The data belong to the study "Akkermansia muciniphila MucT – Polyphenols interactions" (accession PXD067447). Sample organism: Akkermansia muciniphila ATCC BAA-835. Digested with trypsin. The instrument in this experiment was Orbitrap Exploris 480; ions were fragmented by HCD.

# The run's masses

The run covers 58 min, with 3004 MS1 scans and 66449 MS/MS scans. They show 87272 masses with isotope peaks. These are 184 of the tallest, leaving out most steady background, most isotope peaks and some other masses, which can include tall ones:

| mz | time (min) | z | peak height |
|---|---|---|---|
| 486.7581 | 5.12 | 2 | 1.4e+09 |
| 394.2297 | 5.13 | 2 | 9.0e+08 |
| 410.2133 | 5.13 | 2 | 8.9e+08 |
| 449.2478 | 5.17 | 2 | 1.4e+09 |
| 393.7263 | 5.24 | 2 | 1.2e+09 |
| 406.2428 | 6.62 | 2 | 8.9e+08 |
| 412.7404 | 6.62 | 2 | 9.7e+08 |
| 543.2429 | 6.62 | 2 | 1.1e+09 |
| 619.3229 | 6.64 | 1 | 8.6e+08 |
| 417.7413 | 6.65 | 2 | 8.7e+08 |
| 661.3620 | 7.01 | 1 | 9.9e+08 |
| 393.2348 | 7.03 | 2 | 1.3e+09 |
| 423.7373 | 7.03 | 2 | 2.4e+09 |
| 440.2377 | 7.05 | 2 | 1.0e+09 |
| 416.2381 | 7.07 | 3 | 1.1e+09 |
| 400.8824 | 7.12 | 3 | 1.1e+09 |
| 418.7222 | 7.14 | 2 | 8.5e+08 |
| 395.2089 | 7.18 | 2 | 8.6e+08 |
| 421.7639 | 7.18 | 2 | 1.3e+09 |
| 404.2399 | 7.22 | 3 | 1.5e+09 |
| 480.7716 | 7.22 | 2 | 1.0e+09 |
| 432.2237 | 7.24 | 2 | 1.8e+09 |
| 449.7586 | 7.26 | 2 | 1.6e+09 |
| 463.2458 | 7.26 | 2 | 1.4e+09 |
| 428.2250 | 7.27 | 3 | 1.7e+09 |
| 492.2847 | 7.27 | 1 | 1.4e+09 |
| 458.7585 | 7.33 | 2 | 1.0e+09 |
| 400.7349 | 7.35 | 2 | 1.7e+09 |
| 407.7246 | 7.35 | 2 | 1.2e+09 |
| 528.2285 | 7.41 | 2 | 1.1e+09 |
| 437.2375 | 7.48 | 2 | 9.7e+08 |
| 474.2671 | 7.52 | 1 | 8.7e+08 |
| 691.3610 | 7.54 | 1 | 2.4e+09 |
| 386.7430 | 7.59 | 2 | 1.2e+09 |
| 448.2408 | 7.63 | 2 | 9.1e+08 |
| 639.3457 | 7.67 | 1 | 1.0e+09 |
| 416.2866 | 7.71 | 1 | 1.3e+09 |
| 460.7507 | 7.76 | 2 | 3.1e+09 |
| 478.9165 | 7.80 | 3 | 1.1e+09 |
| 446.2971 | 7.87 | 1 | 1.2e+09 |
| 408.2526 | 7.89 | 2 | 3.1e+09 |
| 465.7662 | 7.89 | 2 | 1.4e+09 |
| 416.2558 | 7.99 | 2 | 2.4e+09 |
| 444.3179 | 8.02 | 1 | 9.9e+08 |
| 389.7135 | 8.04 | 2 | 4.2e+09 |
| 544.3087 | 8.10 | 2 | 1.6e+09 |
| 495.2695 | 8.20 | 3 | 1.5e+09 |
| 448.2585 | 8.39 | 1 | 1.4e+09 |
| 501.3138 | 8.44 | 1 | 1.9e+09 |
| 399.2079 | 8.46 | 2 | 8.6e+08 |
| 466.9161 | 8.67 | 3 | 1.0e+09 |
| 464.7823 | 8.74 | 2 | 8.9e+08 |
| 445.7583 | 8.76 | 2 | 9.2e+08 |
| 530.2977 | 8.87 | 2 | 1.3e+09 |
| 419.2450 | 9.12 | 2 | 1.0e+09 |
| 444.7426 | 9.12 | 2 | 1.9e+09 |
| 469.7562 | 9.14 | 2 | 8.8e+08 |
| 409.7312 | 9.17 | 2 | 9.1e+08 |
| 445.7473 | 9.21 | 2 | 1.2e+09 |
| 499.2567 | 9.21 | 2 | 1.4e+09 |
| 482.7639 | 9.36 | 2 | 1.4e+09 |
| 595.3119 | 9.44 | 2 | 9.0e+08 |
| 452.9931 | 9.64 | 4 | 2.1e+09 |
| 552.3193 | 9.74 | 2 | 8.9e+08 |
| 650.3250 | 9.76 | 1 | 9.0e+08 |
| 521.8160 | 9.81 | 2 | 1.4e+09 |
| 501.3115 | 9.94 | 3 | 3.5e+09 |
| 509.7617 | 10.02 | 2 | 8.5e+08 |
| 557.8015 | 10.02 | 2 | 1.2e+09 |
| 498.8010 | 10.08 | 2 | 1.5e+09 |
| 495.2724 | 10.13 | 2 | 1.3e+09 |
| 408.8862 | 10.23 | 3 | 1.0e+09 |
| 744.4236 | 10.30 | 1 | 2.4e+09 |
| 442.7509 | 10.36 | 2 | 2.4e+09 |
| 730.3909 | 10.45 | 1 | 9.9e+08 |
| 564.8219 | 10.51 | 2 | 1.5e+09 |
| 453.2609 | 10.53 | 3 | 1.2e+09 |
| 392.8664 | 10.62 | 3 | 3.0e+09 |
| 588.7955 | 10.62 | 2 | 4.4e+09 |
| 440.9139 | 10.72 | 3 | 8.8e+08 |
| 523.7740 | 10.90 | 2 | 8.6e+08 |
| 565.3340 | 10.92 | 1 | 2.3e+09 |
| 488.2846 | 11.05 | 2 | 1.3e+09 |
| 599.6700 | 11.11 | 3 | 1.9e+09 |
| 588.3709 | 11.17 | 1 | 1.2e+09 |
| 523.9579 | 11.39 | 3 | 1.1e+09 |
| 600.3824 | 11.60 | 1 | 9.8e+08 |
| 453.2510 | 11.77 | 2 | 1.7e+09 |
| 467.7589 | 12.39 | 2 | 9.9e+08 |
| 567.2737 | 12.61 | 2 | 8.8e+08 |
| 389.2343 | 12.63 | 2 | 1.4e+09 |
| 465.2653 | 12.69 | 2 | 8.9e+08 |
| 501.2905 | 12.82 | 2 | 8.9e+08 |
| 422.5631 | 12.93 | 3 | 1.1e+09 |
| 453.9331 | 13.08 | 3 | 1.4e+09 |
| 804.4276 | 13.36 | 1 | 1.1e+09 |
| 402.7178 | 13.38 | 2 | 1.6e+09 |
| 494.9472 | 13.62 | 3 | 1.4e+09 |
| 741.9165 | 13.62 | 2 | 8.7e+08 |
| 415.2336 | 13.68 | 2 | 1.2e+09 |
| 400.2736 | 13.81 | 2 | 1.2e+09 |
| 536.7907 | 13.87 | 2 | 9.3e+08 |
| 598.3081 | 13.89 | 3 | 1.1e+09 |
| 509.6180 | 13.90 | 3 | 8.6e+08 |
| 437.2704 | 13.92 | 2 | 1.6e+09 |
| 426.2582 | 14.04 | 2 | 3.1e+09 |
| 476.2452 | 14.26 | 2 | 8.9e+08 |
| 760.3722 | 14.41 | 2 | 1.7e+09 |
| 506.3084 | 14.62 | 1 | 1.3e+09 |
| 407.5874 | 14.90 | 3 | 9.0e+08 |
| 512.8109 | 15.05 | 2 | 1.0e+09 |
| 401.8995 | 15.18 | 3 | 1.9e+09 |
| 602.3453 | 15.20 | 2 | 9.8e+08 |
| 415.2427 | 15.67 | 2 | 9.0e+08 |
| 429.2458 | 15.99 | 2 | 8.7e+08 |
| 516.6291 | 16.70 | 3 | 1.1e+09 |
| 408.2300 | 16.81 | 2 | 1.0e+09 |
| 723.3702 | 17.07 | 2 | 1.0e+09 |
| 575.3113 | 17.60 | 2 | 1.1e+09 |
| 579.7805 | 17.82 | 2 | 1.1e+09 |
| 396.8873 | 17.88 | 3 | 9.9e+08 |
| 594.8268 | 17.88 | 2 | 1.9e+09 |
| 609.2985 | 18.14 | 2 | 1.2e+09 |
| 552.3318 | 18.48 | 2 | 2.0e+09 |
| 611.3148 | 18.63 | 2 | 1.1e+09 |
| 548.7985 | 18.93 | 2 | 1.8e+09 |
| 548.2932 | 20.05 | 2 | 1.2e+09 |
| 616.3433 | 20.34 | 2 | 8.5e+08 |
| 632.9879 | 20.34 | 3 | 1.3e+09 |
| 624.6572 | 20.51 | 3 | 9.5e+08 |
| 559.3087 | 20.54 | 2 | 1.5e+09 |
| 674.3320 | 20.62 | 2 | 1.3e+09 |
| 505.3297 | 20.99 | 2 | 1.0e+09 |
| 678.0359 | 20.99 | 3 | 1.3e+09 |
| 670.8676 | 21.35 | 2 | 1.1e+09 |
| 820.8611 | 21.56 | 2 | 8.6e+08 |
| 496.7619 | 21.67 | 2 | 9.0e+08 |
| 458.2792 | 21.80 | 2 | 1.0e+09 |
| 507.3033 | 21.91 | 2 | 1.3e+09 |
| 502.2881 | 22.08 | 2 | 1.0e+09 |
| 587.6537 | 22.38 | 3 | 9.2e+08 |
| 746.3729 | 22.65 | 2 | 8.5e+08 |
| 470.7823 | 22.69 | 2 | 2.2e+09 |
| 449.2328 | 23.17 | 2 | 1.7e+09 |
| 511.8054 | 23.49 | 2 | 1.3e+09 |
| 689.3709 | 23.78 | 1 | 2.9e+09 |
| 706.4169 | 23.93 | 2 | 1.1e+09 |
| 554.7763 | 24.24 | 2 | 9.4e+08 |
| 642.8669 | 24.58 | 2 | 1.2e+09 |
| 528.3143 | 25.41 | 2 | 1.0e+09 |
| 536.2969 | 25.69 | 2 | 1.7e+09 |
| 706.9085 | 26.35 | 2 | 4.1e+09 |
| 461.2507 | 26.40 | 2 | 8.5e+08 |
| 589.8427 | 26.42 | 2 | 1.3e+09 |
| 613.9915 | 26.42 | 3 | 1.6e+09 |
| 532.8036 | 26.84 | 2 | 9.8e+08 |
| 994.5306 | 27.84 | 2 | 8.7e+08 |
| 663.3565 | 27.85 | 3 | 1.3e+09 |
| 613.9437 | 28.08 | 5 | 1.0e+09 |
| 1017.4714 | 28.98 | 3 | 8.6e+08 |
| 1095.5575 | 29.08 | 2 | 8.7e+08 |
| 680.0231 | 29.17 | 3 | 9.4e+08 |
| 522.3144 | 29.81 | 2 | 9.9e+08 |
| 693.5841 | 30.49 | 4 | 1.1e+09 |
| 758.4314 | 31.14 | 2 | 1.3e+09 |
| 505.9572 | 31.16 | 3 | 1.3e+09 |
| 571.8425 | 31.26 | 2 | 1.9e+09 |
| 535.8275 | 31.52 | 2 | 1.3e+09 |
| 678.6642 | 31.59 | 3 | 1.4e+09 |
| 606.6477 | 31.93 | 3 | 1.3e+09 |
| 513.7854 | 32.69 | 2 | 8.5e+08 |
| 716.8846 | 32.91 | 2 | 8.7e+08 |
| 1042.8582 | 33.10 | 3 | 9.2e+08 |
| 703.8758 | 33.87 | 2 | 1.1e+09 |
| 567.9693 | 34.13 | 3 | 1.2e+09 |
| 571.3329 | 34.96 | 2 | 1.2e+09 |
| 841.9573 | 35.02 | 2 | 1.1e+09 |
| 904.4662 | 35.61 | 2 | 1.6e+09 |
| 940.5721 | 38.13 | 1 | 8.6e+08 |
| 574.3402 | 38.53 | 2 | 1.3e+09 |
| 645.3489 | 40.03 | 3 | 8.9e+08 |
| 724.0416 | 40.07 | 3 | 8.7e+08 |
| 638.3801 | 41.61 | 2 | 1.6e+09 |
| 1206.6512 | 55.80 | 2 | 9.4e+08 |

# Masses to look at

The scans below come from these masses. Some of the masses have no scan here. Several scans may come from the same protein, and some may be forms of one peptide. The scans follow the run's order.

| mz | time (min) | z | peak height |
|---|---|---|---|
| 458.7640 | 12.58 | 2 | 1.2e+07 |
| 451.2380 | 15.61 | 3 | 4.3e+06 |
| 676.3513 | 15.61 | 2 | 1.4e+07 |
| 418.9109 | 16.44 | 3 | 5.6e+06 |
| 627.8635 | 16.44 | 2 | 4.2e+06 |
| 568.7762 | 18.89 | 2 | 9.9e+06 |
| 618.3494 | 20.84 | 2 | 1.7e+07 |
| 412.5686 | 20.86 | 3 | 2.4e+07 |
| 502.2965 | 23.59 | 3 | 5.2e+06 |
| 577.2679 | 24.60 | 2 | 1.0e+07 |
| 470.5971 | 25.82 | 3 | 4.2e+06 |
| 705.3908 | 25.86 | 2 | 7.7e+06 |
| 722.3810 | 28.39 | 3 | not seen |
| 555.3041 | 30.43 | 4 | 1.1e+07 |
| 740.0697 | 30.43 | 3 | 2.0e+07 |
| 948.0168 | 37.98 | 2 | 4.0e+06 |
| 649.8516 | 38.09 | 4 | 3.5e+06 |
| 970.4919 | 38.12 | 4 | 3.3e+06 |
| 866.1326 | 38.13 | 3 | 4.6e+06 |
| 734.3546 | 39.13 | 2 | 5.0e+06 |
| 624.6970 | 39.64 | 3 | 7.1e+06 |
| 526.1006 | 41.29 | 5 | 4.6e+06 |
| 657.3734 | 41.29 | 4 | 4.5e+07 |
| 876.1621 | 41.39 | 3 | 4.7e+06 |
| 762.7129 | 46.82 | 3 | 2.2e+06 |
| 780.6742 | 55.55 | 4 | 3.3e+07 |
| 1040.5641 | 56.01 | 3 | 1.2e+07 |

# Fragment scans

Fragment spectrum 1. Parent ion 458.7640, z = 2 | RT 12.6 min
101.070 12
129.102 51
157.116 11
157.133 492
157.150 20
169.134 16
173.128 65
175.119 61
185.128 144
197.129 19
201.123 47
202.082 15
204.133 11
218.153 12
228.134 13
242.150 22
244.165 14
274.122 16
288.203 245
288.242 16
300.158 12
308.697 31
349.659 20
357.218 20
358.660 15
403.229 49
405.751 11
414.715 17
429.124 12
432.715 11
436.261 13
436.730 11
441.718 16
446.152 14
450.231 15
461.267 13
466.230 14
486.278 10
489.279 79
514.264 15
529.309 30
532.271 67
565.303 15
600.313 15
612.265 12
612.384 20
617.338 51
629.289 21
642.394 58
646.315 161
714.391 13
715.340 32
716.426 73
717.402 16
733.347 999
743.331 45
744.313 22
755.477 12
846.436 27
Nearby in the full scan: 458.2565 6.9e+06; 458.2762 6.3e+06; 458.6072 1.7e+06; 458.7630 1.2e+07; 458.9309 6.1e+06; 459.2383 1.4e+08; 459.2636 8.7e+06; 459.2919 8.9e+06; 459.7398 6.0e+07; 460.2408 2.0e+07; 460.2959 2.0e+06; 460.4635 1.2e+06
Peptide call: SIVQGAVSR - tentative
What each peak is: imm Q = 101.070, a2 = 173.128, y1 = 175.119, b2 = 201.123, y5 = 489.279, y6-NH3 = 600.313, y6 = 617.338
Probably co-isolated: ALSNEDLR (2+, m/z 459.24): b2 = 185.128, y2 = 288.203, y3 = 403.229, y4 = 532.271, y5 = 646.315, y6 = 733.347, y7 = 846.436

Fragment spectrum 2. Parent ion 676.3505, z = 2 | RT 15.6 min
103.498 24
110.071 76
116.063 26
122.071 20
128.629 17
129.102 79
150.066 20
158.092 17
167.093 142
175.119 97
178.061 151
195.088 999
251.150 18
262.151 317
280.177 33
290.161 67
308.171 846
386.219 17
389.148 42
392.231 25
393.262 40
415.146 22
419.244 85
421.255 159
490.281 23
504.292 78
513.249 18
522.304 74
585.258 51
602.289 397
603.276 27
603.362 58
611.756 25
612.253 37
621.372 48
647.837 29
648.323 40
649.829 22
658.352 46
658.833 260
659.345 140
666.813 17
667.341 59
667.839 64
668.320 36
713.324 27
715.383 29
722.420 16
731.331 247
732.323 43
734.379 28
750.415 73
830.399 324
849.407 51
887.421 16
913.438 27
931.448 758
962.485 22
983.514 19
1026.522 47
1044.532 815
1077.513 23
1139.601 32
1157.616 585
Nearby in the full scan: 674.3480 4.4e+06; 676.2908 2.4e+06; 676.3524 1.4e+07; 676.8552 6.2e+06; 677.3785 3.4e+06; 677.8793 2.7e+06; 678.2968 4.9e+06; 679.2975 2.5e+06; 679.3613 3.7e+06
Peptide call: GHLLTVEPQDSR - confident
What each peak is: imm H = 110.071, y1-NH3 = 158.092, a2 = 167.093, y1 = 175.119, b2 = 195.088, int(HL) = 251.150, y2 = 262.151, a3 = 280.177, b3-H2O = 290.161, b3 = 308.171, a4 = 393.262, b4 = 421.255, b5-H2O = 504.292, b5 = 522.304, y5-NH3 = 585.258, y5 = 602.289, b6-H2O = 603.362, b6 = 621.372, y11^2 = 647.837, p-H2O^2 = 667.341, p-NH3^2 = 667.839, y6-H2O = 713.324, a7 = 722.420, y6 = 731.331, b7 = 750.415, y7 = 830.399, y8-H2O = 913.438, y8 = 931.448, y9-H2O = 1026.522, y9 = 1044.532, y10-H2O = 1139.601, y10 = 1157.616

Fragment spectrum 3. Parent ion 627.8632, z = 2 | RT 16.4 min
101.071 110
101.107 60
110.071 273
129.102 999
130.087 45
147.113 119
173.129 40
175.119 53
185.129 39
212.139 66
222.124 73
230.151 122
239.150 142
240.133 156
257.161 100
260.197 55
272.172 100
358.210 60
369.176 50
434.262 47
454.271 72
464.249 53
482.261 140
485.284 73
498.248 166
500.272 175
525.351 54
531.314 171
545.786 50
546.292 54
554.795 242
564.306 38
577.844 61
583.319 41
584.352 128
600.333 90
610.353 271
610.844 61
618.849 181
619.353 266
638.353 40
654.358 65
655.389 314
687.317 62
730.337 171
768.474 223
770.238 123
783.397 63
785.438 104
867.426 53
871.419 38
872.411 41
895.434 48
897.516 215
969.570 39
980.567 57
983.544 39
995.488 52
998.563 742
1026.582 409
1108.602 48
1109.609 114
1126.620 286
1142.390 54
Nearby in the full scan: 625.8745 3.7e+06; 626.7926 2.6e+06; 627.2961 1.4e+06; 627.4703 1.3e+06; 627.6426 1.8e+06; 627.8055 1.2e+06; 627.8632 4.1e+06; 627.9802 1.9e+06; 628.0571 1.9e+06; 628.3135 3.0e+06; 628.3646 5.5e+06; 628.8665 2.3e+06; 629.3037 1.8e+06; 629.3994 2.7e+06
Peptide call: KQTEIAVNVPR - confident
What each peak is: imm Q = 101.071, a1 = 101.107, y1 = 175.119, int(IA) = 185.129, b2-H2O = 239.150, b2-NH3 = 240.133, b2 = 257.161, y2 = 272.172, b3 = 358.210, y4 = 485.284, y5 = 584.352, b5 = 600.333, p-NH3^2 = 619.353, y6 = 655.389, y7 = 768.474, y8 = 897.516, b9 = 983.544, y9 = 998.563, y10-H2O = 1108.602, y10 = 1126.620

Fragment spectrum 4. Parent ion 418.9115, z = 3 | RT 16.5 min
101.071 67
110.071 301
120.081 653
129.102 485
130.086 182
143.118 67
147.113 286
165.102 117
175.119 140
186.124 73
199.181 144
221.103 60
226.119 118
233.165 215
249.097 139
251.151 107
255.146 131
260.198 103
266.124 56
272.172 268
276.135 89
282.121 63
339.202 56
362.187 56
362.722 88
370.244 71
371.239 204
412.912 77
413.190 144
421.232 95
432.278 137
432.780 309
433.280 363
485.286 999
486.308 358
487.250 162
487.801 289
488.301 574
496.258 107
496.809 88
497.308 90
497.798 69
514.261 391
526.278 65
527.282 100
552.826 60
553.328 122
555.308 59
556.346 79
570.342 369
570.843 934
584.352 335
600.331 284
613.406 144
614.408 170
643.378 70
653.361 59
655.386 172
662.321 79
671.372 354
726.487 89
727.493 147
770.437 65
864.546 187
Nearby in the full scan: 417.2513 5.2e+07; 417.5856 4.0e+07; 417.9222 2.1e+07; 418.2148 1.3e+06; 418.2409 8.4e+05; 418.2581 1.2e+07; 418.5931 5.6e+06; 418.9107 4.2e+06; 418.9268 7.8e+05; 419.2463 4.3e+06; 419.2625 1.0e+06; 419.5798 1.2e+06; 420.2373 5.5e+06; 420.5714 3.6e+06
Same neutral mass as scan 3, in a different charge state and at about the same time. The peaks in common include that scan's b5, y1, y2, y4, y5 and y6.
Peptide call: KQTEIAVNVPR - confident
What each peak is: imm Q = 101.071, b2-H2O^2 = 120.081, y1 = 175.119, y3^2 = 186.124, y2-NH3 = 255.146, y2 = 272.172, y3 = 371.239, y4 = 485.286, b4 = 487.250, y5 = 584.352, b5 = 600.331, a6 = 643.378, b6-H2O = 653.361, y6 = 655.386, b6 = 671.372, b7 = 770.437

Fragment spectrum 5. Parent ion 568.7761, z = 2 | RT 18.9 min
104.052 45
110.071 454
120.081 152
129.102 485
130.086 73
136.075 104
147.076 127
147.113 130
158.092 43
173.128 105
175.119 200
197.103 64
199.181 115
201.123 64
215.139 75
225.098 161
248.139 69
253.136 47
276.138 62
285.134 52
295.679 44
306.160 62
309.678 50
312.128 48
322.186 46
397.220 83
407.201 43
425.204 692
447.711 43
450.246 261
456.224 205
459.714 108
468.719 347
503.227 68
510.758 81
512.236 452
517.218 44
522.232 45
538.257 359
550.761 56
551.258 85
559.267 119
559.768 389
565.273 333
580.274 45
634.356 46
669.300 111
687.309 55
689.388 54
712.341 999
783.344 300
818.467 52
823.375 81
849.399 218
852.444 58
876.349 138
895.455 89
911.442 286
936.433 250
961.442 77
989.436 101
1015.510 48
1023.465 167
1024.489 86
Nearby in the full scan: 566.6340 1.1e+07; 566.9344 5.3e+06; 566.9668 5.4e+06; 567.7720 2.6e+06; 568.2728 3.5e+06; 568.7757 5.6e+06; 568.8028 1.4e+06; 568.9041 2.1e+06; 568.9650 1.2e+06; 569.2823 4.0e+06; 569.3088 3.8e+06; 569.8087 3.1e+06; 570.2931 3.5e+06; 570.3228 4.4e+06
Peptide call: LSSHFDQFR - confident
What each peak is: imm H = 110.071, imm F = 120.081, y1-NH3 = 158.092, a2 = 173.128, y1 = 175.119, int(SH-CO) = 197.103, b2 = 201.123, int(SH) = 225.098, int(HF) = 285.134, int(SSH) = 312.128, y2 = 322.186, b4-H2O = 407.201, y6^2 = 425.204, y3 = 450.246, y7-H2O^2 = 459.714, y7^2 = 468.719, y8-H2O^2 = 503.227, y8^2 = 512.236, p-H2O^2 = 559.768, y4 = 565.273, b6-H2O = 669.300, b6 = 687.309, y5 = 712.341, y6 = 849.399, y7 = 936.433, y8 = 1023.465

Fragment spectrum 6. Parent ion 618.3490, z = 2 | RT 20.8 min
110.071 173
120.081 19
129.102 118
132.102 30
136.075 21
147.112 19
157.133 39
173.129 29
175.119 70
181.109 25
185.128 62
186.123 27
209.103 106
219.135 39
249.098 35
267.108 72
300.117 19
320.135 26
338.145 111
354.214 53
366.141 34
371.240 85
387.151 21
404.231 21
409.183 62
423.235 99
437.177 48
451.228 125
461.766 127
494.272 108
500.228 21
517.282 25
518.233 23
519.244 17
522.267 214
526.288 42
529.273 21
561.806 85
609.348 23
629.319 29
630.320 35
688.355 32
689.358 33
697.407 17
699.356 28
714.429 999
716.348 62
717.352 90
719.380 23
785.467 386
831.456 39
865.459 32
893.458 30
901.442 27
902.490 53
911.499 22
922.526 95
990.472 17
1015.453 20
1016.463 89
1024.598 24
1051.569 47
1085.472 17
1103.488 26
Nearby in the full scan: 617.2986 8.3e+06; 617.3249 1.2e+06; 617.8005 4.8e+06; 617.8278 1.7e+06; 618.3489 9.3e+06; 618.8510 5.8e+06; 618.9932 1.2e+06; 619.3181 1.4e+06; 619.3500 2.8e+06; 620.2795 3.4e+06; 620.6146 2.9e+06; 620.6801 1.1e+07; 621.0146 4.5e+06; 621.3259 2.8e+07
Peptide call: IAEHAPFVPVR - confident
What each peak is: imm H = 110.071, imm F = 120.081, a2 = 157.133, y1 = 175.119, int(HA-CO) = 181.109, b2 = 185.128, int(HA) = 209.103, int(EH-H2O) = 249.098, int(EH) = 267.108, int(AEH-H2O) = 320.135, int(AEH) = 338.145, y3-NH3 = 354.214, y3 = 371.240, int(AEHA) = 409.183, a4 = 423.235, b4 = 451.228, y8^2 = 461.766, a5 = 494.272, y9-H2O^2 = 517.282, b5 = 522.267, y9^2 = 526.288, y10^2 = 561.806, p-H2O^2 = 609.348, y6-NH3 = 697.407, y6 = 714.429, y7 = 785.467, b8 = 865.459, y8 = 922.526, y9 = 1051.569

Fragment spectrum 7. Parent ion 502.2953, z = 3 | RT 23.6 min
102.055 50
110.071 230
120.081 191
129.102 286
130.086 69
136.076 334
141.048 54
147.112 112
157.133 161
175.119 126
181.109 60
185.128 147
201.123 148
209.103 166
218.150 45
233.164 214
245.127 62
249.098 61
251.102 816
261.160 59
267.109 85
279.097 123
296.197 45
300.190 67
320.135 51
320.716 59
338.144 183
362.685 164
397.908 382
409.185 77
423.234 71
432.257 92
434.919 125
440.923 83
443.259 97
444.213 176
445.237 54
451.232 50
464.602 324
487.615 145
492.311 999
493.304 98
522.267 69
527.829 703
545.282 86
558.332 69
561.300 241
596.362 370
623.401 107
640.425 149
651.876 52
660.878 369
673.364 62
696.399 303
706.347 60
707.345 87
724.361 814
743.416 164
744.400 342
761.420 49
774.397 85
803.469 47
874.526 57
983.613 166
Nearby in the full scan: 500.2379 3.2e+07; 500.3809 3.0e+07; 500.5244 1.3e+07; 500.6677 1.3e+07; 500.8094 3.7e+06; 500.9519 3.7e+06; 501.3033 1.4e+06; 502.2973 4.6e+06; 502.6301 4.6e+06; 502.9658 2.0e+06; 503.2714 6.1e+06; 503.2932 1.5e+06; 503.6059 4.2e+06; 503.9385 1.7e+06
Compared with scan 6, this peptide measures about 269.18 Da heavier. Shared peaks include that scan's b2, b4, b5 and y1. Shifted by that mass, divided by the ion's charge: scan 6's y3 to 640.425 (y5 here), y6 to 983.613 (y8 here), y8^2 to 596.362 (y10^2 here), y9^2 to 660.878 (y11^2 here), y10^2 to 696.399 (y12^2 here).
Peptide call: IAEHAPFVPVRLR - confident
What each peak is: imm E = 102.055, imm H = 110.071, imm F = 120.081, a2 = 157.133, y1 = 175.119, b2 = 185.128, int(VPV) = 296.197, int(AEH-H2O) = 320.135, y5^2 = 320.716, int(AEH) = 338.144, y10^3 = 397.908, int(AEHA) = 409.185, a4 = 423.234, y11^3 = 440.923, b4 = 451.232, y12^3 = 464.602, y8^2 = 492.311, b5 = 522.267, y9^2 = 527.829, y10^2 = 596.362, y5-NH3 = 623.401, y5 = 640.425, y11-H2O^2 = 651.876, y11^2 = 660.878, y12^2 = 696.399, y8 = 983.613

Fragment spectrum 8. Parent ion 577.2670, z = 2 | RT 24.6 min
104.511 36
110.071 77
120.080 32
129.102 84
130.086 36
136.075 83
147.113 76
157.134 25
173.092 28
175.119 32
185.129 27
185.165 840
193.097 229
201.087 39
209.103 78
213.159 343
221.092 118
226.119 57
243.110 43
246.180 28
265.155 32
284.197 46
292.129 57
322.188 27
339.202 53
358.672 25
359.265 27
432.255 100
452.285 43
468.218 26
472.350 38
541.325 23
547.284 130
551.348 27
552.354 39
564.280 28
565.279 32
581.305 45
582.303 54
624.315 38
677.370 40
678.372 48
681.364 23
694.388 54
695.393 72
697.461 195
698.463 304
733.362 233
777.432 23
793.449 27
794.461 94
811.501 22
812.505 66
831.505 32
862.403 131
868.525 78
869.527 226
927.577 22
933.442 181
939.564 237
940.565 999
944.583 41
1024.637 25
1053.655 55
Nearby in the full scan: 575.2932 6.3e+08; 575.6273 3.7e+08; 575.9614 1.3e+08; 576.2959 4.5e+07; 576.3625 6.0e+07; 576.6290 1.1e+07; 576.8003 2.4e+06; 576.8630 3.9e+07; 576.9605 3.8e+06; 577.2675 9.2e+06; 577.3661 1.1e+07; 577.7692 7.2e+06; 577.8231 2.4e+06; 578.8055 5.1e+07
Peptide call: GYAEWDASVR - confident
What each peak is: imm Y = 136.075, y1 = 175.119, a2 = 193.097, b2 = 221.092, b3 = 292.129, y6-NH3^2 = 358.672, y4 = 432.255, y5 = 547.284, y6 = 733.362, y7 = 862.403, y8 = 933.442
Probably co-isolated: VIAGNPQLLVK (2+, m/z 576.36): y1 = 147.113, b2 = 213.159, y2 = 246.180, b3 = 284.197, y3 = 359.265, y4 = 472.350, y6 = 697.461, y7 = 811.501, y8 = 868.525, y9 = 939.564

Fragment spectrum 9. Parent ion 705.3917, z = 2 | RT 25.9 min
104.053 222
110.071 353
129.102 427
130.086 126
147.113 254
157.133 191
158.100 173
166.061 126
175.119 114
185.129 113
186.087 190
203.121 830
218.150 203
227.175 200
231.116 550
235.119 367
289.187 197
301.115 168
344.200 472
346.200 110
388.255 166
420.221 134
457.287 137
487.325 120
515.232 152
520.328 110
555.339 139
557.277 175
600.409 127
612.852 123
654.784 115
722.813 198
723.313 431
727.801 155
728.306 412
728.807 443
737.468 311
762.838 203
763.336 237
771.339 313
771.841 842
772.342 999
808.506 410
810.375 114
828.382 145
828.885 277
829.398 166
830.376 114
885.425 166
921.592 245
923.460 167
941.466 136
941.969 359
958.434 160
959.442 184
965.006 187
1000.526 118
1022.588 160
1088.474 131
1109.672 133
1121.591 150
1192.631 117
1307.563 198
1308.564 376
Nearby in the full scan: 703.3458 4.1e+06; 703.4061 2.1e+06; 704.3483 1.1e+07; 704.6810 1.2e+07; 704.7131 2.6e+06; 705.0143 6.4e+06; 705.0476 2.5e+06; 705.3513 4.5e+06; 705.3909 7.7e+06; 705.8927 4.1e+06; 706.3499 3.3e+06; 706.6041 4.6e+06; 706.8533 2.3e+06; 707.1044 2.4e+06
Peptide call: ANDSTLAHLVVAAK - confident
What each peak is: imm H = 110.071, y1-H2O = 129.102, y1-NH3 = 130.086, y1 = 147.113, b2 = 186.087, y2 = 218.150, y3 = 289.187, b3 = 301.115, y4 = 388.255, y5 = 487.325, y11^2 = 555.339, y6 = 600.409, y12^2 = 612.852, y7 = 737.468, y8 = 808.506, b8 = 810.375, y9 = 921.592, b9 = 923.460, y11 = 1109.672, b11 = 1121.591, b12 = 1192.631

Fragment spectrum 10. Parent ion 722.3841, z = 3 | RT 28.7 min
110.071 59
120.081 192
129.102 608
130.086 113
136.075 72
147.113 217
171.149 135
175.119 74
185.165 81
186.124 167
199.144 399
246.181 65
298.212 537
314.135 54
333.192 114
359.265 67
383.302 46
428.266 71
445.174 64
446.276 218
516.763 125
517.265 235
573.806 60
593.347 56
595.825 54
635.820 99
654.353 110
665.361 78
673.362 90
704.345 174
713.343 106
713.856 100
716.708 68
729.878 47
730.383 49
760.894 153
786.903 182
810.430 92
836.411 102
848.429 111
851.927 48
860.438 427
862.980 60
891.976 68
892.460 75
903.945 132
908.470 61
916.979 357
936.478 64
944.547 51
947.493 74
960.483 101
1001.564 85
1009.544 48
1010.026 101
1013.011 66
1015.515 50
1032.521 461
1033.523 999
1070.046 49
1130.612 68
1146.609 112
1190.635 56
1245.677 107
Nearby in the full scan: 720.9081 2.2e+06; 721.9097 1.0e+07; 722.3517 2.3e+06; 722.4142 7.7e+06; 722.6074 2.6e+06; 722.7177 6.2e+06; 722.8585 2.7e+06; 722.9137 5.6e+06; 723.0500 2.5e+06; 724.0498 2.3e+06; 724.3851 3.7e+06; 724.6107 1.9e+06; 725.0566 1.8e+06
Peptide call: FGKLFNEAQESLNRGDLVK - confident
What each peak is: imm F = 120.081, y1-H2O = 129.102, y1-NH3 = 130.086, y1 = 147.113, y2 = 246.181, b3 = 333.192, y3 = 359.265, b4-H2O = 428.266, b4 = 446.276, b5 = 593.347, y17^3 = 654.353, y12^2 = 665.361, y18^3 = 673.362, p-NH3^3 = 716.708, y13^2 = 729.878, y13^2+i = 730.383, y14^2 = 786.903, y15-NH3^2 = 851.927, y15^2 = 860.438, b16^2 = 903.945, y16-NH3^2 = 908.470, y16^2 = 916.979, b17^2 = 960.483, y18^2 = 1009.544, b18^2 = 1010.026, y10 = 1130.612

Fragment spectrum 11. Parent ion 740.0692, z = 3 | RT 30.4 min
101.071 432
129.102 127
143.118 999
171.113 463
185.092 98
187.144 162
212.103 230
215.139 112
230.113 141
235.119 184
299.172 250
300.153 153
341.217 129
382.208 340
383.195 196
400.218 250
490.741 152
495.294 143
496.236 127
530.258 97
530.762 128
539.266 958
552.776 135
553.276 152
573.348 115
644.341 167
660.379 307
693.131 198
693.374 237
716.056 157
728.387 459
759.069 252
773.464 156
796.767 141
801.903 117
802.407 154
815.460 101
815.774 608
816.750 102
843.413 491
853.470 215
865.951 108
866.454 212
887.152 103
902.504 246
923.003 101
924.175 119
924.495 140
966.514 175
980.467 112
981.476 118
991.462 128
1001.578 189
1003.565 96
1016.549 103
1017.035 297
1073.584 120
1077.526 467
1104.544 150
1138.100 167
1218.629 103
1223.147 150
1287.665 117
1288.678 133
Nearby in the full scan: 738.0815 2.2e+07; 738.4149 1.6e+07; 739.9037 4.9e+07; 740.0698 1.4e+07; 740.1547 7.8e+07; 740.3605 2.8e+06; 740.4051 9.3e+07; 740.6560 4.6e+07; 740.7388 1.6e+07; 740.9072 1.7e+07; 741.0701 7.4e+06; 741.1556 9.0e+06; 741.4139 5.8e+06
Peptide call: AAAQTDRYNILVEISGVNRK - fairly confident
What each peak is: imm Q = 101.071, y1-H2O = 129.102, b9^2 = 496.236, b10^2 = 552.776, b10^2+i = 553.276, y5 = 573.348, y6 = 660.379, y7 = 773.464, y8 = 902.504, b9 = 991.462, y9 = 1001.578, b10 = 1104.544

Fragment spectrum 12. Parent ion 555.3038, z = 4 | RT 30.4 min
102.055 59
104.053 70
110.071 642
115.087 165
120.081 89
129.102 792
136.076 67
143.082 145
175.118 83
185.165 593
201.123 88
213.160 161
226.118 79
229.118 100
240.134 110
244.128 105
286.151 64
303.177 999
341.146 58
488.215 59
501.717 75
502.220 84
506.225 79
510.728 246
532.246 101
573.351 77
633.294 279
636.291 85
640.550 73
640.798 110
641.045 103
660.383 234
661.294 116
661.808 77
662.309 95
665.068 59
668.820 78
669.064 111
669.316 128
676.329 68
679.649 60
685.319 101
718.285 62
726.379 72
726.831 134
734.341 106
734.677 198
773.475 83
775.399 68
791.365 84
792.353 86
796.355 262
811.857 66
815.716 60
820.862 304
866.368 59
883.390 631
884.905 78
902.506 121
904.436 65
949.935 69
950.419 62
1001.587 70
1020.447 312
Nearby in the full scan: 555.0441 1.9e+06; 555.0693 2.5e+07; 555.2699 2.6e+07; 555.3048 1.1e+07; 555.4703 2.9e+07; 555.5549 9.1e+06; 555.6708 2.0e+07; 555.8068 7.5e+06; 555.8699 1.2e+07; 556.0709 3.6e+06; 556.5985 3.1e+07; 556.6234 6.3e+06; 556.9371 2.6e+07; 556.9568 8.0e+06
The same neutral mass as scan 11, in a different charge state and at about the same time. The peaks in common include scan 11's y5, y6, y7, y8 and y9.
Peptide call: AAAQTDRYNILVEISGVNRK - fairly confident
What each peak is: imm E = 102.055, a2 = 115.087, y1-H2O = 129.102, imm Y = 136.076, b2 = 143.082, y5 = 573.351, y6 = 660.383, y7 = 773.475, y8 = 902.506, y9 = 1001.587

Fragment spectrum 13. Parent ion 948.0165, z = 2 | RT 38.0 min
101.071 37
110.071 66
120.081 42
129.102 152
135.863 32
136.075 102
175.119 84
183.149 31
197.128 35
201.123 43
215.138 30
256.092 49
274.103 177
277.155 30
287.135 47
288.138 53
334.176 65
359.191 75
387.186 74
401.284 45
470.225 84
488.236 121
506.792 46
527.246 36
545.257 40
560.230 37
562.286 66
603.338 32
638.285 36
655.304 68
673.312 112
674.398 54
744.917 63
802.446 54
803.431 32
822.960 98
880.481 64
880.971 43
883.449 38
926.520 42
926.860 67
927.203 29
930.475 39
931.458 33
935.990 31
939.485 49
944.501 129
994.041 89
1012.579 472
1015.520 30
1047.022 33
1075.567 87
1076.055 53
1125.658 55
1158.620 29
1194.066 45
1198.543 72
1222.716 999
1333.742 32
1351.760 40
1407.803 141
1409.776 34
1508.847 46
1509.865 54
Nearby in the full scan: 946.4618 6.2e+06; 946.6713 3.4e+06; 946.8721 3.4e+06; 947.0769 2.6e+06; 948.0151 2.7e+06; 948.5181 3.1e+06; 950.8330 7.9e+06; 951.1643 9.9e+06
Peptide call: ASDLTGQPLPLQASDLLR - confident
What each peak is: imm Q = 101.071, y1 = 175.119, int(LT-H2O) = 197.128, int(LT) = 215.138, b3-H2O = 256.092, b3 = 274.103, int(TGQ) = 287.135, a4 = 359.191, b4 = 387.186, y3 = 401.284, b5-H2O = 470.225, b5 = 488.236, y9^2 = 506.792, b6-H2O = 527.246, b6 = 545.257, y5 = 603.338, b7-H2O = 655.304, b7 = 673.312, y7 = 802.446, b9 = 883.449, p-NH3^2 = 939.485, y9 = 1012.579, b11-H2O = 1075.567, y10 = 1125.658, y11 = 1222.716, y12-NH3 = 1333.742, y13 = 1407.803, y14 = 1508.847

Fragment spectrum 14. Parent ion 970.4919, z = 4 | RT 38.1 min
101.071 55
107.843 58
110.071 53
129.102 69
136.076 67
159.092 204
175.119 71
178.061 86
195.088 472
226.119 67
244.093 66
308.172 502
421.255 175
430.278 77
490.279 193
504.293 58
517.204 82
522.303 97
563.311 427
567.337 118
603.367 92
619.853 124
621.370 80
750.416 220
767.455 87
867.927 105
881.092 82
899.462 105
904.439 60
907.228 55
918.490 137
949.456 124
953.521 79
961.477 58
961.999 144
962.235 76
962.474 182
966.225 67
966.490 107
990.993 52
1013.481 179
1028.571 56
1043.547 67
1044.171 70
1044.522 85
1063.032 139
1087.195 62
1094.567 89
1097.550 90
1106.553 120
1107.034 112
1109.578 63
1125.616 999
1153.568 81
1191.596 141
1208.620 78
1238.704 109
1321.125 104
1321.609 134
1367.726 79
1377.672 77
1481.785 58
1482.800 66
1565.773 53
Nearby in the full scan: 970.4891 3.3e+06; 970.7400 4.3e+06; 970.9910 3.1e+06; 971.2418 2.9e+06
Relative to scan 2, the neutral mass is about 2527.25 Da heavier. The peaks in common include that scan's b2, b3, b4, b5, b6, b7 and y1.
Peptide call: GHLLTVEPQDSREGSGAYQVSWNELPFNSLHALAR - fairly confident
What each peak is: imm Q = 101.071, imm H = 110.071, imm Y = 136.076, imm W = 159.092, y1 = 175.119, b2 = 195.088, int(PQ) = 226.119, int(QD) = 244.093, b3 = 308.172, b4 = 421.255, y4 = 430.278, b5-H2O = 504.293, int(SWNE) = 517.204, b5 = 522.303, y10^2 = 563.311, y5 = 567.337, b6-H2O = 603.367, y11^2 = 619.853, b6 = 621.370, b7 = 750.416, y7 = 767.455, b17^2 = 867.927, b24^3 = 881.092, y16-H2O^2 = 918.490, b18^2 = 949.456, p-NH3^4 = 966.225, b19^2 = 1013.481, y9 = 1028.571, b20^2 = 1063.032, b21-H2O^2 = 1097.550, b21^2 = 1106.553, y10 = 1125.616, y31^3 = 1153.568, y11 = 1238.704, b24^2 = 1321.125, y12 = 1367.726, b25^2 = 1377.672, y13 = 1481.785, y13+i = 1482.800

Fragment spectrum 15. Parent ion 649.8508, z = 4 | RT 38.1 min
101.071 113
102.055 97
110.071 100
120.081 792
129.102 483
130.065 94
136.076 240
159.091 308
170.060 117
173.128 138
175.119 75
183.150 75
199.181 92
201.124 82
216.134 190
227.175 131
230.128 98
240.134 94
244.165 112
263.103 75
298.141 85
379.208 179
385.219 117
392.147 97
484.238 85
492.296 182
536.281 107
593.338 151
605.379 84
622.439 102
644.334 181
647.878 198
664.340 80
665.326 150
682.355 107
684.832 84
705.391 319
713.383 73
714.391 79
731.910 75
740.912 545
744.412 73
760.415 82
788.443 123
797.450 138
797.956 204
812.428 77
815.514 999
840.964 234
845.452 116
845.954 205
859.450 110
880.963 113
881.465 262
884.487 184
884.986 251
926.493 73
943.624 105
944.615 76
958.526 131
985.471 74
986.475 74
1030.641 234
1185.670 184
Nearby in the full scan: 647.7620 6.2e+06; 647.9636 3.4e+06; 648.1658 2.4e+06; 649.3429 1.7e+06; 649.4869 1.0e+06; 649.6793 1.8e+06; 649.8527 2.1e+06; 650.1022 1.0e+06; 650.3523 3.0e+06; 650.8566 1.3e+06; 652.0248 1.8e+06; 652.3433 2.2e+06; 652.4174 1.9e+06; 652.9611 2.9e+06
Peptide call: QKQPAEFSSLADTYSKPLLIFGR - confident
What each peak is: a1 = 101.071, imm E = 102.055, b2-H2O^2 = 120.081, imm Y = 136.076, int(SL-CO) = 173.128, y1 = 175.119, int(LL-CO) = 199.181, int(SL) = 201.124, int(SK) = 216.134, int(LL) = 227.175, b2-NH3 = 240.134, int(PAE) = 298.141, y3 = 379.208, b3 = 385.219, y4 = 492.296, b5-NH3 = 536.281, y5 = 605.379, y11^2 = 647.878, b6-H2O = 664.340, b6-NH3 = 665.326, b6 = 682.355, y12^2 = 705.391, y13-H2O^2 = 731.910, y13^2 = 740.912, y14-H2O^2 = 788.443, y14^2 = 797.450, y14^2+i = 797.956, y7 = 815.514, y15^2 = 840.964, y16^2 = 884.487, y16^2+i = 884.986, y8 = 943.624, b9-H2O = 985.471, b9-NH3 = 986.475, y9 = 1030.641

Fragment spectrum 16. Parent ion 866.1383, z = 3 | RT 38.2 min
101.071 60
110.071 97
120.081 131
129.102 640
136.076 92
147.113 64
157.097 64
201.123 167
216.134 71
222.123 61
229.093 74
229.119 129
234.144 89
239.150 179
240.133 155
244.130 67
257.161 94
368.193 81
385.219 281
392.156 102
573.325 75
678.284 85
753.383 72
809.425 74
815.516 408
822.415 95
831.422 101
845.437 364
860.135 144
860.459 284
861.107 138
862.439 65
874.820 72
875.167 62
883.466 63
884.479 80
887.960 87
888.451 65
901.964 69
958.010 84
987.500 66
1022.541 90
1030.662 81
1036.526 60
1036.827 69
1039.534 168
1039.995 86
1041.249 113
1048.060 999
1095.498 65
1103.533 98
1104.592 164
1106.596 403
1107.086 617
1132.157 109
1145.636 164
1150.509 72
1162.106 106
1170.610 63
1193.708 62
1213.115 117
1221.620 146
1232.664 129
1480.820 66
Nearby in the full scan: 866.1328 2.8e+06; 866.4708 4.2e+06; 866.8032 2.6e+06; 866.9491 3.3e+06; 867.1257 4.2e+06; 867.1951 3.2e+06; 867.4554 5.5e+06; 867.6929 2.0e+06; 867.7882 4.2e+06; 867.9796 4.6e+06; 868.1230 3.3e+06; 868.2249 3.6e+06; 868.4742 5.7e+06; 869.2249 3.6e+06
The same neutral mass as scan 15, at another charge and at about the same time. Recurring here: that scan's b3, y7 and y16^2.
Peptide call: QKQPAEFSSLADTYSKPLLIFGR - fairly confident
What each peak is: a1 = 101.071, b2-H2O^2 = 120.081, imm Y = 136.076, b2-H2O = 239.150, b2-NH3 = 240.133, b2 = 257.161, b3-NH3 = 368.193, b3 = 385.219, y7 = 815.516, p-H2O^3 = 860.135, p-NH3^3 = 860.459, y16^2 = 884.479, y17^2 = 958.010, b18-H2O^2 = 987.500, y18^2 = 1022.541, y20^2 = 1106.596, y21-NH3^2 = 1162.106, y21^2 = 1170.610, y10 = 1193.708, y13 = 1480.820

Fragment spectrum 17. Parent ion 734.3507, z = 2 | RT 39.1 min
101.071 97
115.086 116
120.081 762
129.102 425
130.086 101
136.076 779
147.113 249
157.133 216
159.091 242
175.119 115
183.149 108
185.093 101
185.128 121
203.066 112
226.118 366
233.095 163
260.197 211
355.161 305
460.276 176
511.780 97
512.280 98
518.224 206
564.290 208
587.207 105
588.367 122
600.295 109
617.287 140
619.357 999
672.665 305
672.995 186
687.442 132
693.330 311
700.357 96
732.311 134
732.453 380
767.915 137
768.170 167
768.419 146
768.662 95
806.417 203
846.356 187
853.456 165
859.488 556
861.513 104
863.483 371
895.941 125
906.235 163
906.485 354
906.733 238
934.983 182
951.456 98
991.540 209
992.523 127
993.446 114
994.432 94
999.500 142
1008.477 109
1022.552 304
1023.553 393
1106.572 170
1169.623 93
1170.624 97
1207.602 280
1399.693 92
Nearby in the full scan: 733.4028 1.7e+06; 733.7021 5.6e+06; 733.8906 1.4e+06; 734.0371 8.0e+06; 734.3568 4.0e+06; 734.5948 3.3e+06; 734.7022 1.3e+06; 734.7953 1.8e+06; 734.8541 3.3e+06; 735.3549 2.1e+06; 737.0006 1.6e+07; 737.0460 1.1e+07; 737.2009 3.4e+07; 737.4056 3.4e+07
Peptide call: EMTDQMLPLFSR - confident
What each peak is: imm Q = 101.071, imm F = 120.081, y1 = 175.119, a2 = 233.095, b5-H2O = 587.207, y5 = 619.357, y6 = 732.453, y7 = 863.483, y8 = 991.540, y9 = 1106.572, y10 = 1207.602
Probably co-isolated: LAPQEYVDNFYGDVKAEIK (3+, m/z 733.70): y1 = 147.113, b2 = 185.128, y2 = 260.197, y4 = 460.276, y6 = 687.442, y8 = 859.488, y9 = 1022.552, y10 = 1169.623

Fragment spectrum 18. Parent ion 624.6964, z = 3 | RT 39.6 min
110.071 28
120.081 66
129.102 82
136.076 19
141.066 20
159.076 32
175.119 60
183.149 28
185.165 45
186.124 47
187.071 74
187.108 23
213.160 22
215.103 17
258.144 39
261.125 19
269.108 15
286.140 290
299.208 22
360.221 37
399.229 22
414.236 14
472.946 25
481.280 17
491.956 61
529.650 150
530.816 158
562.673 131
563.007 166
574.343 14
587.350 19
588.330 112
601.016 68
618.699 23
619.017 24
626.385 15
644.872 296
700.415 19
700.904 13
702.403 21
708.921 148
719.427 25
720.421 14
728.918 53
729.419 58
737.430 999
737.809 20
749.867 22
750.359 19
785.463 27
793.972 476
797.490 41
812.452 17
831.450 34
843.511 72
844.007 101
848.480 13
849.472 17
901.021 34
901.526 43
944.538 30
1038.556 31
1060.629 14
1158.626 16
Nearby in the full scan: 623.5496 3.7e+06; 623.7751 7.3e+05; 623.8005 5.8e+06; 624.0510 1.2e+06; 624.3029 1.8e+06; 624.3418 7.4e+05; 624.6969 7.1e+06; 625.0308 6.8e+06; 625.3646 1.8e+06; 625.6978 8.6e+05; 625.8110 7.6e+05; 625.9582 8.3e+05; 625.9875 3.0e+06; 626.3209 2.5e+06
Peptide call: ADVLGKLDVLEQFRLR - confident
What each peak is: imm F = 120.081, a2 = 159.076, y1 = 175.119, int(VL-CO) = 185.165, int(GK) = 186.124, b2 = 187.071, int(DV-CO) = 187.108, int(VL) = 213.160, int(DV) = 215.103, a3 = 258.144, b3 = 286.140, int(LGK) = 299.208, y5^2 = 360.221, int(GKLD) = 414.236, y7^2 = 481.280, y13^3 = 529.650, y8^2 = 530.816, y14^3 = 562.673, y14^3+i = 563.007, y4-NH3 = 574.343, y9^2 = 588.330, y15^3 = 601.016, p-H2O^3 = 618.699, p-NH3^3 = 619.017, y10^2 = 644.872, y11-NH3^2 = 700.415, y5-NH3 = 702.403, y11^2 = 708.921, y5 = 719.427, y12-NH3^2 = 728.918, y12-NH3^2+i = 729.419, y12^2 = 737.430, y13-NH3^2 = 785.463, y13^2 = 793.972, b8 = 812.452, y6-NH3 = 831.450, y14^2 = 843.511, y14^2+i = 844.007, y6 = 848.480, b15^2 = 849.472, y15^2 = 901.021, y15^2+i = 901.526, y7-NH3 = 944.538, y8 = 1060.629, y9-NH3 = 1158.626

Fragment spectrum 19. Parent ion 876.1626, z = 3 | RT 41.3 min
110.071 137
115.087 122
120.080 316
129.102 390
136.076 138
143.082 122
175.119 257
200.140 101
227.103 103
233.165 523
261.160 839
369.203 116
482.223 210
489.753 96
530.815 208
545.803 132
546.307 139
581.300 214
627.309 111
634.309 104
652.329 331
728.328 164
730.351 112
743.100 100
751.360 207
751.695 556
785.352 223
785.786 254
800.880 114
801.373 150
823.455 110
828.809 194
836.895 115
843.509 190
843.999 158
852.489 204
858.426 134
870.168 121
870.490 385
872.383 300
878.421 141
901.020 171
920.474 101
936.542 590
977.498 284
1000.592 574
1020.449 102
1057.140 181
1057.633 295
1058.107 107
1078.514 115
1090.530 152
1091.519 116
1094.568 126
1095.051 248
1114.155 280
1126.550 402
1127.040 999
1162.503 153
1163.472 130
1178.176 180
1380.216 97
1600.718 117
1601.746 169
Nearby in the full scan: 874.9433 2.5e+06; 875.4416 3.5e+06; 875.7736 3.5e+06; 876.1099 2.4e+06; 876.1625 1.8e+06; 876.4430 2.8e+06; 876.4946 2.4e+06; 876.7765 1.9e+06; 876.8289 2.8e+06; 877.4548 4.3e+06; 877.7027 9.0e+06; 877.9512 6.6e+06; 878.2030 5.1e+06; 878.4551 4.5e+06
Compared with scan 18, the neutral mass is about 754.40 Da heavier. Recurring here: that scan's y1, y8^2, y14^2 and y15^2.
Peptide call: AAEGANLKADVLGKLDVLEQFRLR - fairly confident
What each peak is: a2 = 115.087, imm F = 120.080, b2 = 143.082, y1 = 175.119, b8-H2O^2 = 369.203, y8^2 = 530.815, b7 = 627.309, y21^3 = 785.786, y14^2 = 843.509, p-H2O^3 = 870.168, p-NH3^3 = 870.490, y15^2 = 901.020, y16^2 = 936.542, y17^2 = 1000.592, y18^2 = 1057.140, y18^2+i = 1057.633, y19^2 = 1114.155, y21^2 = 1178.176

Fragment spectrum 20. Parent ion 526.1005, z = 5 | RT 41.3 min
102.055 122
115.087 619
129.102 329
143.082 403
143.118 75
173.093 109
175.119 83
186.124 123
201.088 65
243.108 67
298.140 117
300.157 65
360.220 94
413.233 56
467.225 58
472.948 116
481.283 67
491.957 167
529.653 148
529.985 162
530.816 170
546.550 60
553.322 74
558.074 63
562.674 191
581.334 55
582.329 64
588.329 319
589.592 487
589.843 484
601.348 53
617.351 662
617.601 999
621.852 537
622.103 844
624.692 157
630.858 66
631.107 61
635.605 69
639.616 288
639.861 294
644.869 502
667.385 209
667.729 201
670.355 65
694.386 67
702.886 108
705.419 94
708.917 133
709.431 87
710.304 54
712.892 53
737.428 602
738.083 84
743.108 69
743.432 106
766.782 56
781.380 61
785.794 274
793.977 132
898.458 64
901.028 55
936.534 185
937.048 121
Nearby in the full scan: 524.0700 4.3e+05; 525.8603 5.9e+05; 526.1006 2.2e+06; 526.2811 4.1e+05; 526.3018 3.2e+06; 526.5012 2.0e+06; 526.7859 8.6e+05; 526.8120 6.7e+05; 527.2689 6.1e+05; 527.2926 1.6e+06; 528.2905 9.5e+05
The same neutral mass as scan 19, at another charge and at about the same time. The peaks in common include that scan's b2, y1, y8^2, y15^2, y16^2 and y21^3.
Peptide call: AAEGANLKADVLGKLDVLEQFRLR - confident
What each peak is: imm E = 102.055, a2 = 115.087, b2 = 143.082, y1 = 175.119, int(GAN) = 243.108, y5^2 = 360.220, y11^3 = 472.948, y7^2 = 481.283, y12^3 = 491.957, y13^3 = 529.653, y13^3+i = 529.985, y8^2 = 530.816, y14^3 = 562.674, y9^2 = 588.329, y16^3 = 624.692, y10^2 = 644.869, y17^3 = 667.385, y11^2 = 708.917, y12^2 = 737.428, y19^3 = 743.108, y20^3 = 766.782, y21^3 = 785.794, y13^2 = 793.977, y15^2 = 901.028, y16^2 = 936.534

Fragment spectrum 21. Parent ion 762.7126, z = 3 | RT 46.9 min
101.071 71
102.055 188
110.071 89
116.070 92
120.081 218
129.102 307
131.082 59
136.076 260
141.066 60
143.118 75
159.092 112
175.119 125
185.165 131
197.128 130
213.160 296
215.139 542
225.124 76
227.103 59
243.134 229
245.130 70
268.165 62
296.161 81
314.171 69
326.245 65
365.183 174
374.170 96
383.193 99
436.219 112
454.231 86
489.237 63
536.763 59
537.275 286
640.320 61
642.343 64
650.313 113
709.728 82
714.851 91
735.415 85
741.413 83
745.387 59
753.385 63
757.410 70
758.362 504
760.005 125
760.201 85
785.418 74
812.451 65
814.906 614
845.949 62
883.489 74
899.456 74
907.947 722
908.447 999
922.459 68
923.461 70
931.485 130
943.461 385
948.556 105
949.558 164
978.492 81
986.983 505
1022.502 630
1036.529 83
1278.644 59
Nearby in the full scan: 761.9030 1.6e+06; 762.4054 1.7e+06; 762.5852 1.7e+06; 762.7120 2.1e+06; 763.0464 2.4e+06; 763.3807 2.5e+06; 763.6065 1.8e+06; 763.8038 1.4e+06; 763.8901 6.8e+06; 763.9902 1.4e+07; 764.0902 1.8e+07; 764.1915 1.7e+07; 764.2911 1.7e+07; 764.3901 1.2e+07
Peptide call: ELASAWLSNLERYTDQYAR - confident
What each peak is: imm Q = 101.071, a1 = 102.055, imm Y = 136.076, imm W = 159.092, y1 = 175.119, a2 = 215.139, b2-H2O = 225.124, b2 = 243.134, b3-H2O = 296.161, b3 = 314.171, b4-H2O = 383.193, b5-H2O = 454.231, y8^2 = 536.763, y4 = 537.275, y11^2 = 714.851, b7-H2O = 753.385, y12^2 = 758.362, y13^2 = 814.906, y14^2 = 907.947, y14^2+i = 908.447, y15^2 = 943.461, y16^2 = 986.983, y17^2 = 1022.502

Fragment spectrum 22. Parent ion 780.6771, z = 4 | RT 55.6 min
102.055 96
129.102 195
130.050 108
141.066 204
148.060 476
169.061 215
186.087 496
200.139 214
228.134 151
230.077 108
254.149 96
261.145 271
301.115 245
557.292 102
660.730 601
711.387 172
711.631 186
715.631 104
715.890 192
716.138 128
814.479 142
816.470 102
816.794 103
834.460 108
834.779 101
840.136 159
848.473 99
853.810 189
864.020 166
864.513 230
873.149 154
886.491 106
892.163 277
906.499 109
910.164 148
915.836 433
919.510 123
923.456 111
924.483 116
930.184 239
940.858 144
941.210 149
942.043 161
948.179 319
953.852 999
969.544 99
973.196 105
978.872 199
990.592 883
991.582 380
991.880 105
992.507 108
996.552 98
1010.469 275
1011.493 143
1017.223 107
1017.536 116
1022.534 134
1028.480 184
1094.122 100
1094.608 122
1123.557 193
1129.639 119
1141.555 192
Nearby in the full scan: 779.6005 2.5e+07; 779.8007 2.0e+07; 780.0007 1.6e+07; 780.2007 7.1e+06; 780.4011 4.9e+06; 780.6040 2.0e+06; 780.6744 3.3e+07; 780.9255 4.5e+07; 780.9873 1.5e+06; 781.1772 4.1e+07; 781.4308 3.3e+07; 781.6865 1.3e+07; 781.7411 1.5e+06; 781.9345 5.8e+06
Relative to scan 9, the neutral mass is about 1709.91 Da heavier. The peaks in common include scan 9's b2, b3 and b9.
Peptide call: ANDSTLAHLVVAAKTELEKIREQVQNIE - fairly confident
What each peak is: imm E = 102.055, y1-H2O = 130.050, y1 = 148.060, b2-NH3 = 169.061, b2 = 186.087, y2 = 261.145, b3 = 301.115, y21^3 = 816.470, b23^3 = 840.136, b24^3 = 873.149, b25^3 = 915.836, b9 = 923.456, b26^3 = 953.852, y26^3 = 978.872, b19^2 = 996.552, b10 = 1022.534

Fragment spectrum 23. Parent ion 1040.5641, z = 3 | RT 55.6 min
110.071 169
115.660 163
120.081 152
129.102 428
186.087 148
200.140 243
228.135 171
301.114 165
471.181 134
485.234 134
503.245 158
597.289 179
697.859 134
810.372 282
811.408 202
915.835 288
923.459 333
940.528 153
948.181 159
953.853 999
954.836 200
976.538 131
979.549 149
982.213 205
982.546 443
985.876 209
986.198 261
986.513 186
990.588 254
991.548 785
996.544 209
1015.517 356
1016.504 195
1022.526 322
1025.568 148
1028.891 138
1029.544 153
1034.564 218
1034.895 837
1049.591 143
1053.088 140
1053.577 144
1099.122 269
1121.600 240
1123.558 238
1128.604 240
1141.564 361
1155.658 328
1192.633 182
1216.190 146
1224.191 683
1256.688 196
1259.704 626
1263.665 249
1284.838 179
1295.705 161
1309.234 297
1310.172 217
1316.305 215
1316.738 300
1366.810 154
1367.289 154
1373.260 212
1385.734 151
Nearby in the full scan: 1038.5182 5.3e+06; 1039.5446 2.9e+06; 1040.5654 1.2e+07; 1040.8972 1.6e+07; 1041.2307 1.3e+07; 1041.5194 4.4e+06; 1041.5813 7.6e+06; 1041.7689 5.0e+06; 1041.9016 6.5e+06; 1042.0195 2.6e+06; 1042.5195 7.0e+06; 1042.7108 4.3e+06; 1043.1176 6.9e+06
The same neutral mass as scan 22, at another charge and at about the same time. The peaks in common include scan 22's b2, b3, b9, b10 and b19^2.
Peptide call: ANDSTLAHLVVAAKTELEKIREQVQNIE - confident
What each peak is: imm H = 110.071, b2 = 186.087, int(AK) = 200.140, int(QV) = 228.135, b3 = 301.114, b5-H2O = 471.181, y4-H2O = 485.234, y4 = 503.245, b8 = 810.372, b9 = 923.459, y25^3 = 940.528, y17-NH3^2 = 991.548, b19^2 = 996.544, y8 = 1015.517, b10 = 1022.526, p-H2O^3 = 1034.564, p-NH3^3 = 1034.895, y18^2 = 1049.591, b20^2 = 1053.088, y19^2 = 1099.122, b11 = 1121.600, y9 = 1128.604, y20^2 = 1155.658, b12 = 1192.633, y21^2 = 1224.191, y10 = 1256.688, b23^2 = 1259.704, b13 = 1263.665, b24^2 = 1309.234, b25^2 = 1373.260, y11 = 1385.734

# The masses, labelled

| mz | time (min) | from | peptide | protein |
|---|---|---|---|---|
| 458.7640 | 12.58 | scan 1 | SIVQGAVSR (uncertain) | YicC family protein (B2UL37), if the peptide is right |
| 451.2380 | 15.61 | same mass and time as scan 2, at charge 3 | GHLLTVEPQDSR | Serine/threonine protein kinase (B2UPE9) |
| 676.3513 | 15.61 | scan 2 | GHLLTVEPQDSR | Serine/threonine protein kinase (B2UPE9) |
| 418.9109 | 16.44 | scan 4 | KQTEIAVNVPR | YicC family protein (B2UL37) |
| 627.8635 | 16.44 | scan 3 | KQTEIAVNVPR | YicC family protein (B2UL37) |
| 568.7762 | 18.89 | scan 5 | LSSHFDQFR | YicC family protein (B2UL37) |
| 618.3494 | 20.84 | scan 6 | IAEHAPFVPVR | YicC family protein (B2UL37) |
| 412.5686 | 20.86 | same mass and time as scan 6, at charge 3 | IAEHAPFVPVR | YicC family protein (B2UL37) |
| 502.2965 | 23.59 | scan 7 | IAEHAPFVPVRLR | YicC family protein (B2UL37) |
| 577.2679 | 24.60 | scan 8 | GYAEWDASVR | YicC family protein (B2UL37) |
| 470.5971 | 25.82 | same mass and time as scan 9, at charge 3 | ANDSTLAHLVVAAK | YicC family protein (B2UL37) |
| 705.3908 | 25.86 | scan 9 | ANDSTLAHLVVAAK | YicC family protein (B2UL37) |
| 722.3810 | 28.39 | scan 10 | FGKLFNEAQESLNRGDLVK | Serine/threonine protein kinase (B2UPE9) |
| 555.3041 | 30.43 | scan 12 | AAAQTDRYNILVEISGVNRK | YicC family protein (B2UL37) |
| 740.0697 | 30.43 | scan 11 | AAAQTDRYNILVEISGVNRK | YicC family protein (B2UL37) |
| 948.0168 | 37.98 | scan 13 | ASDLTGQPLPLQASDLLR | YicC family protein (B2UL37) |
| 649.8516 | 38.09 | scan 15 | QKQPAEFSSLADTYSKPLLIFGR | Serine/threonine protein kinase (B2UPE9) |
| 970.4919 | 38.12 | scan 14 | GHLLTVEPQDSREGSGAYQVSWNELPFNSLHALAR | Serine/threonine protein kinase (B2UPE9) |
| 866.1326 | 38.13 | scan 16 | QKQPAEFSSLADTYSKPLLIFGR | Serine/threonine protein kinase (B2UPE9) |
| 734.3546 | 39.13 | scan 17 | EMTDQMLPLFSR | Serine/threonine protein kinase (B2UPE9) |
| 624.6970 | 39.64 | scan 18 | ADVLGKLDVLEQFRLR | YicC family protein (B2UL37) |
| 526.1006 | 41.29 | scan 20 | AAEGANLKADVLGKLDVLEQFRLR | YicC family protein (B2UL37) |
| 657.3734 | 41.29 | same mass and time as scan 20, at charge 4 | AAEGANLKADVLGKLDVLEQFRLR | YicC family protein (B2UL37) |
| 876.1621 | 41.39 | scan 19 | AAEGANLKADVLGKLDVLEQFRLR | YicC family protein (B2UL37) |
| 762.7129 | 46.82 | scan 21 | ELASAWLSNLERYTDQYAR | Serine/threonine protein kinase (B2UPE9) |
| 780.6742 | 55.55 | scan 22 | ANDSTLAHLVVAAKTELEKIREQVQNIE | YicC family protein (B2UL37) |
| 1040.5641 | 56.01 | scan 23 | ANDSTLAHLVVAAKTELEKIREQVQNIE | YicC family protein (B2UL37) |

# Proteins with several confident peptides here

- Scans 2, 10, 14, 15, 16, 17 and 21: 6 peptides of Serine/threonine protein kinase (Amuc_0589, B2UPE9). These scans cover residues 398-416, 549-567, 711-722, 754-788 and 792-814 of its 860 residues.
- Scans 3, 4, 5, 6, 7, 8, 9, 11, 12, 13, 18, 19, 20, 22 and 23: 11 peptides of YicC family protein (Amuc_1488, B2UL37). These scans cover residues 10-49, 94-111, 148-184, 225-233 and 264-291 of its 291 residues. Scan 1 may belong here too.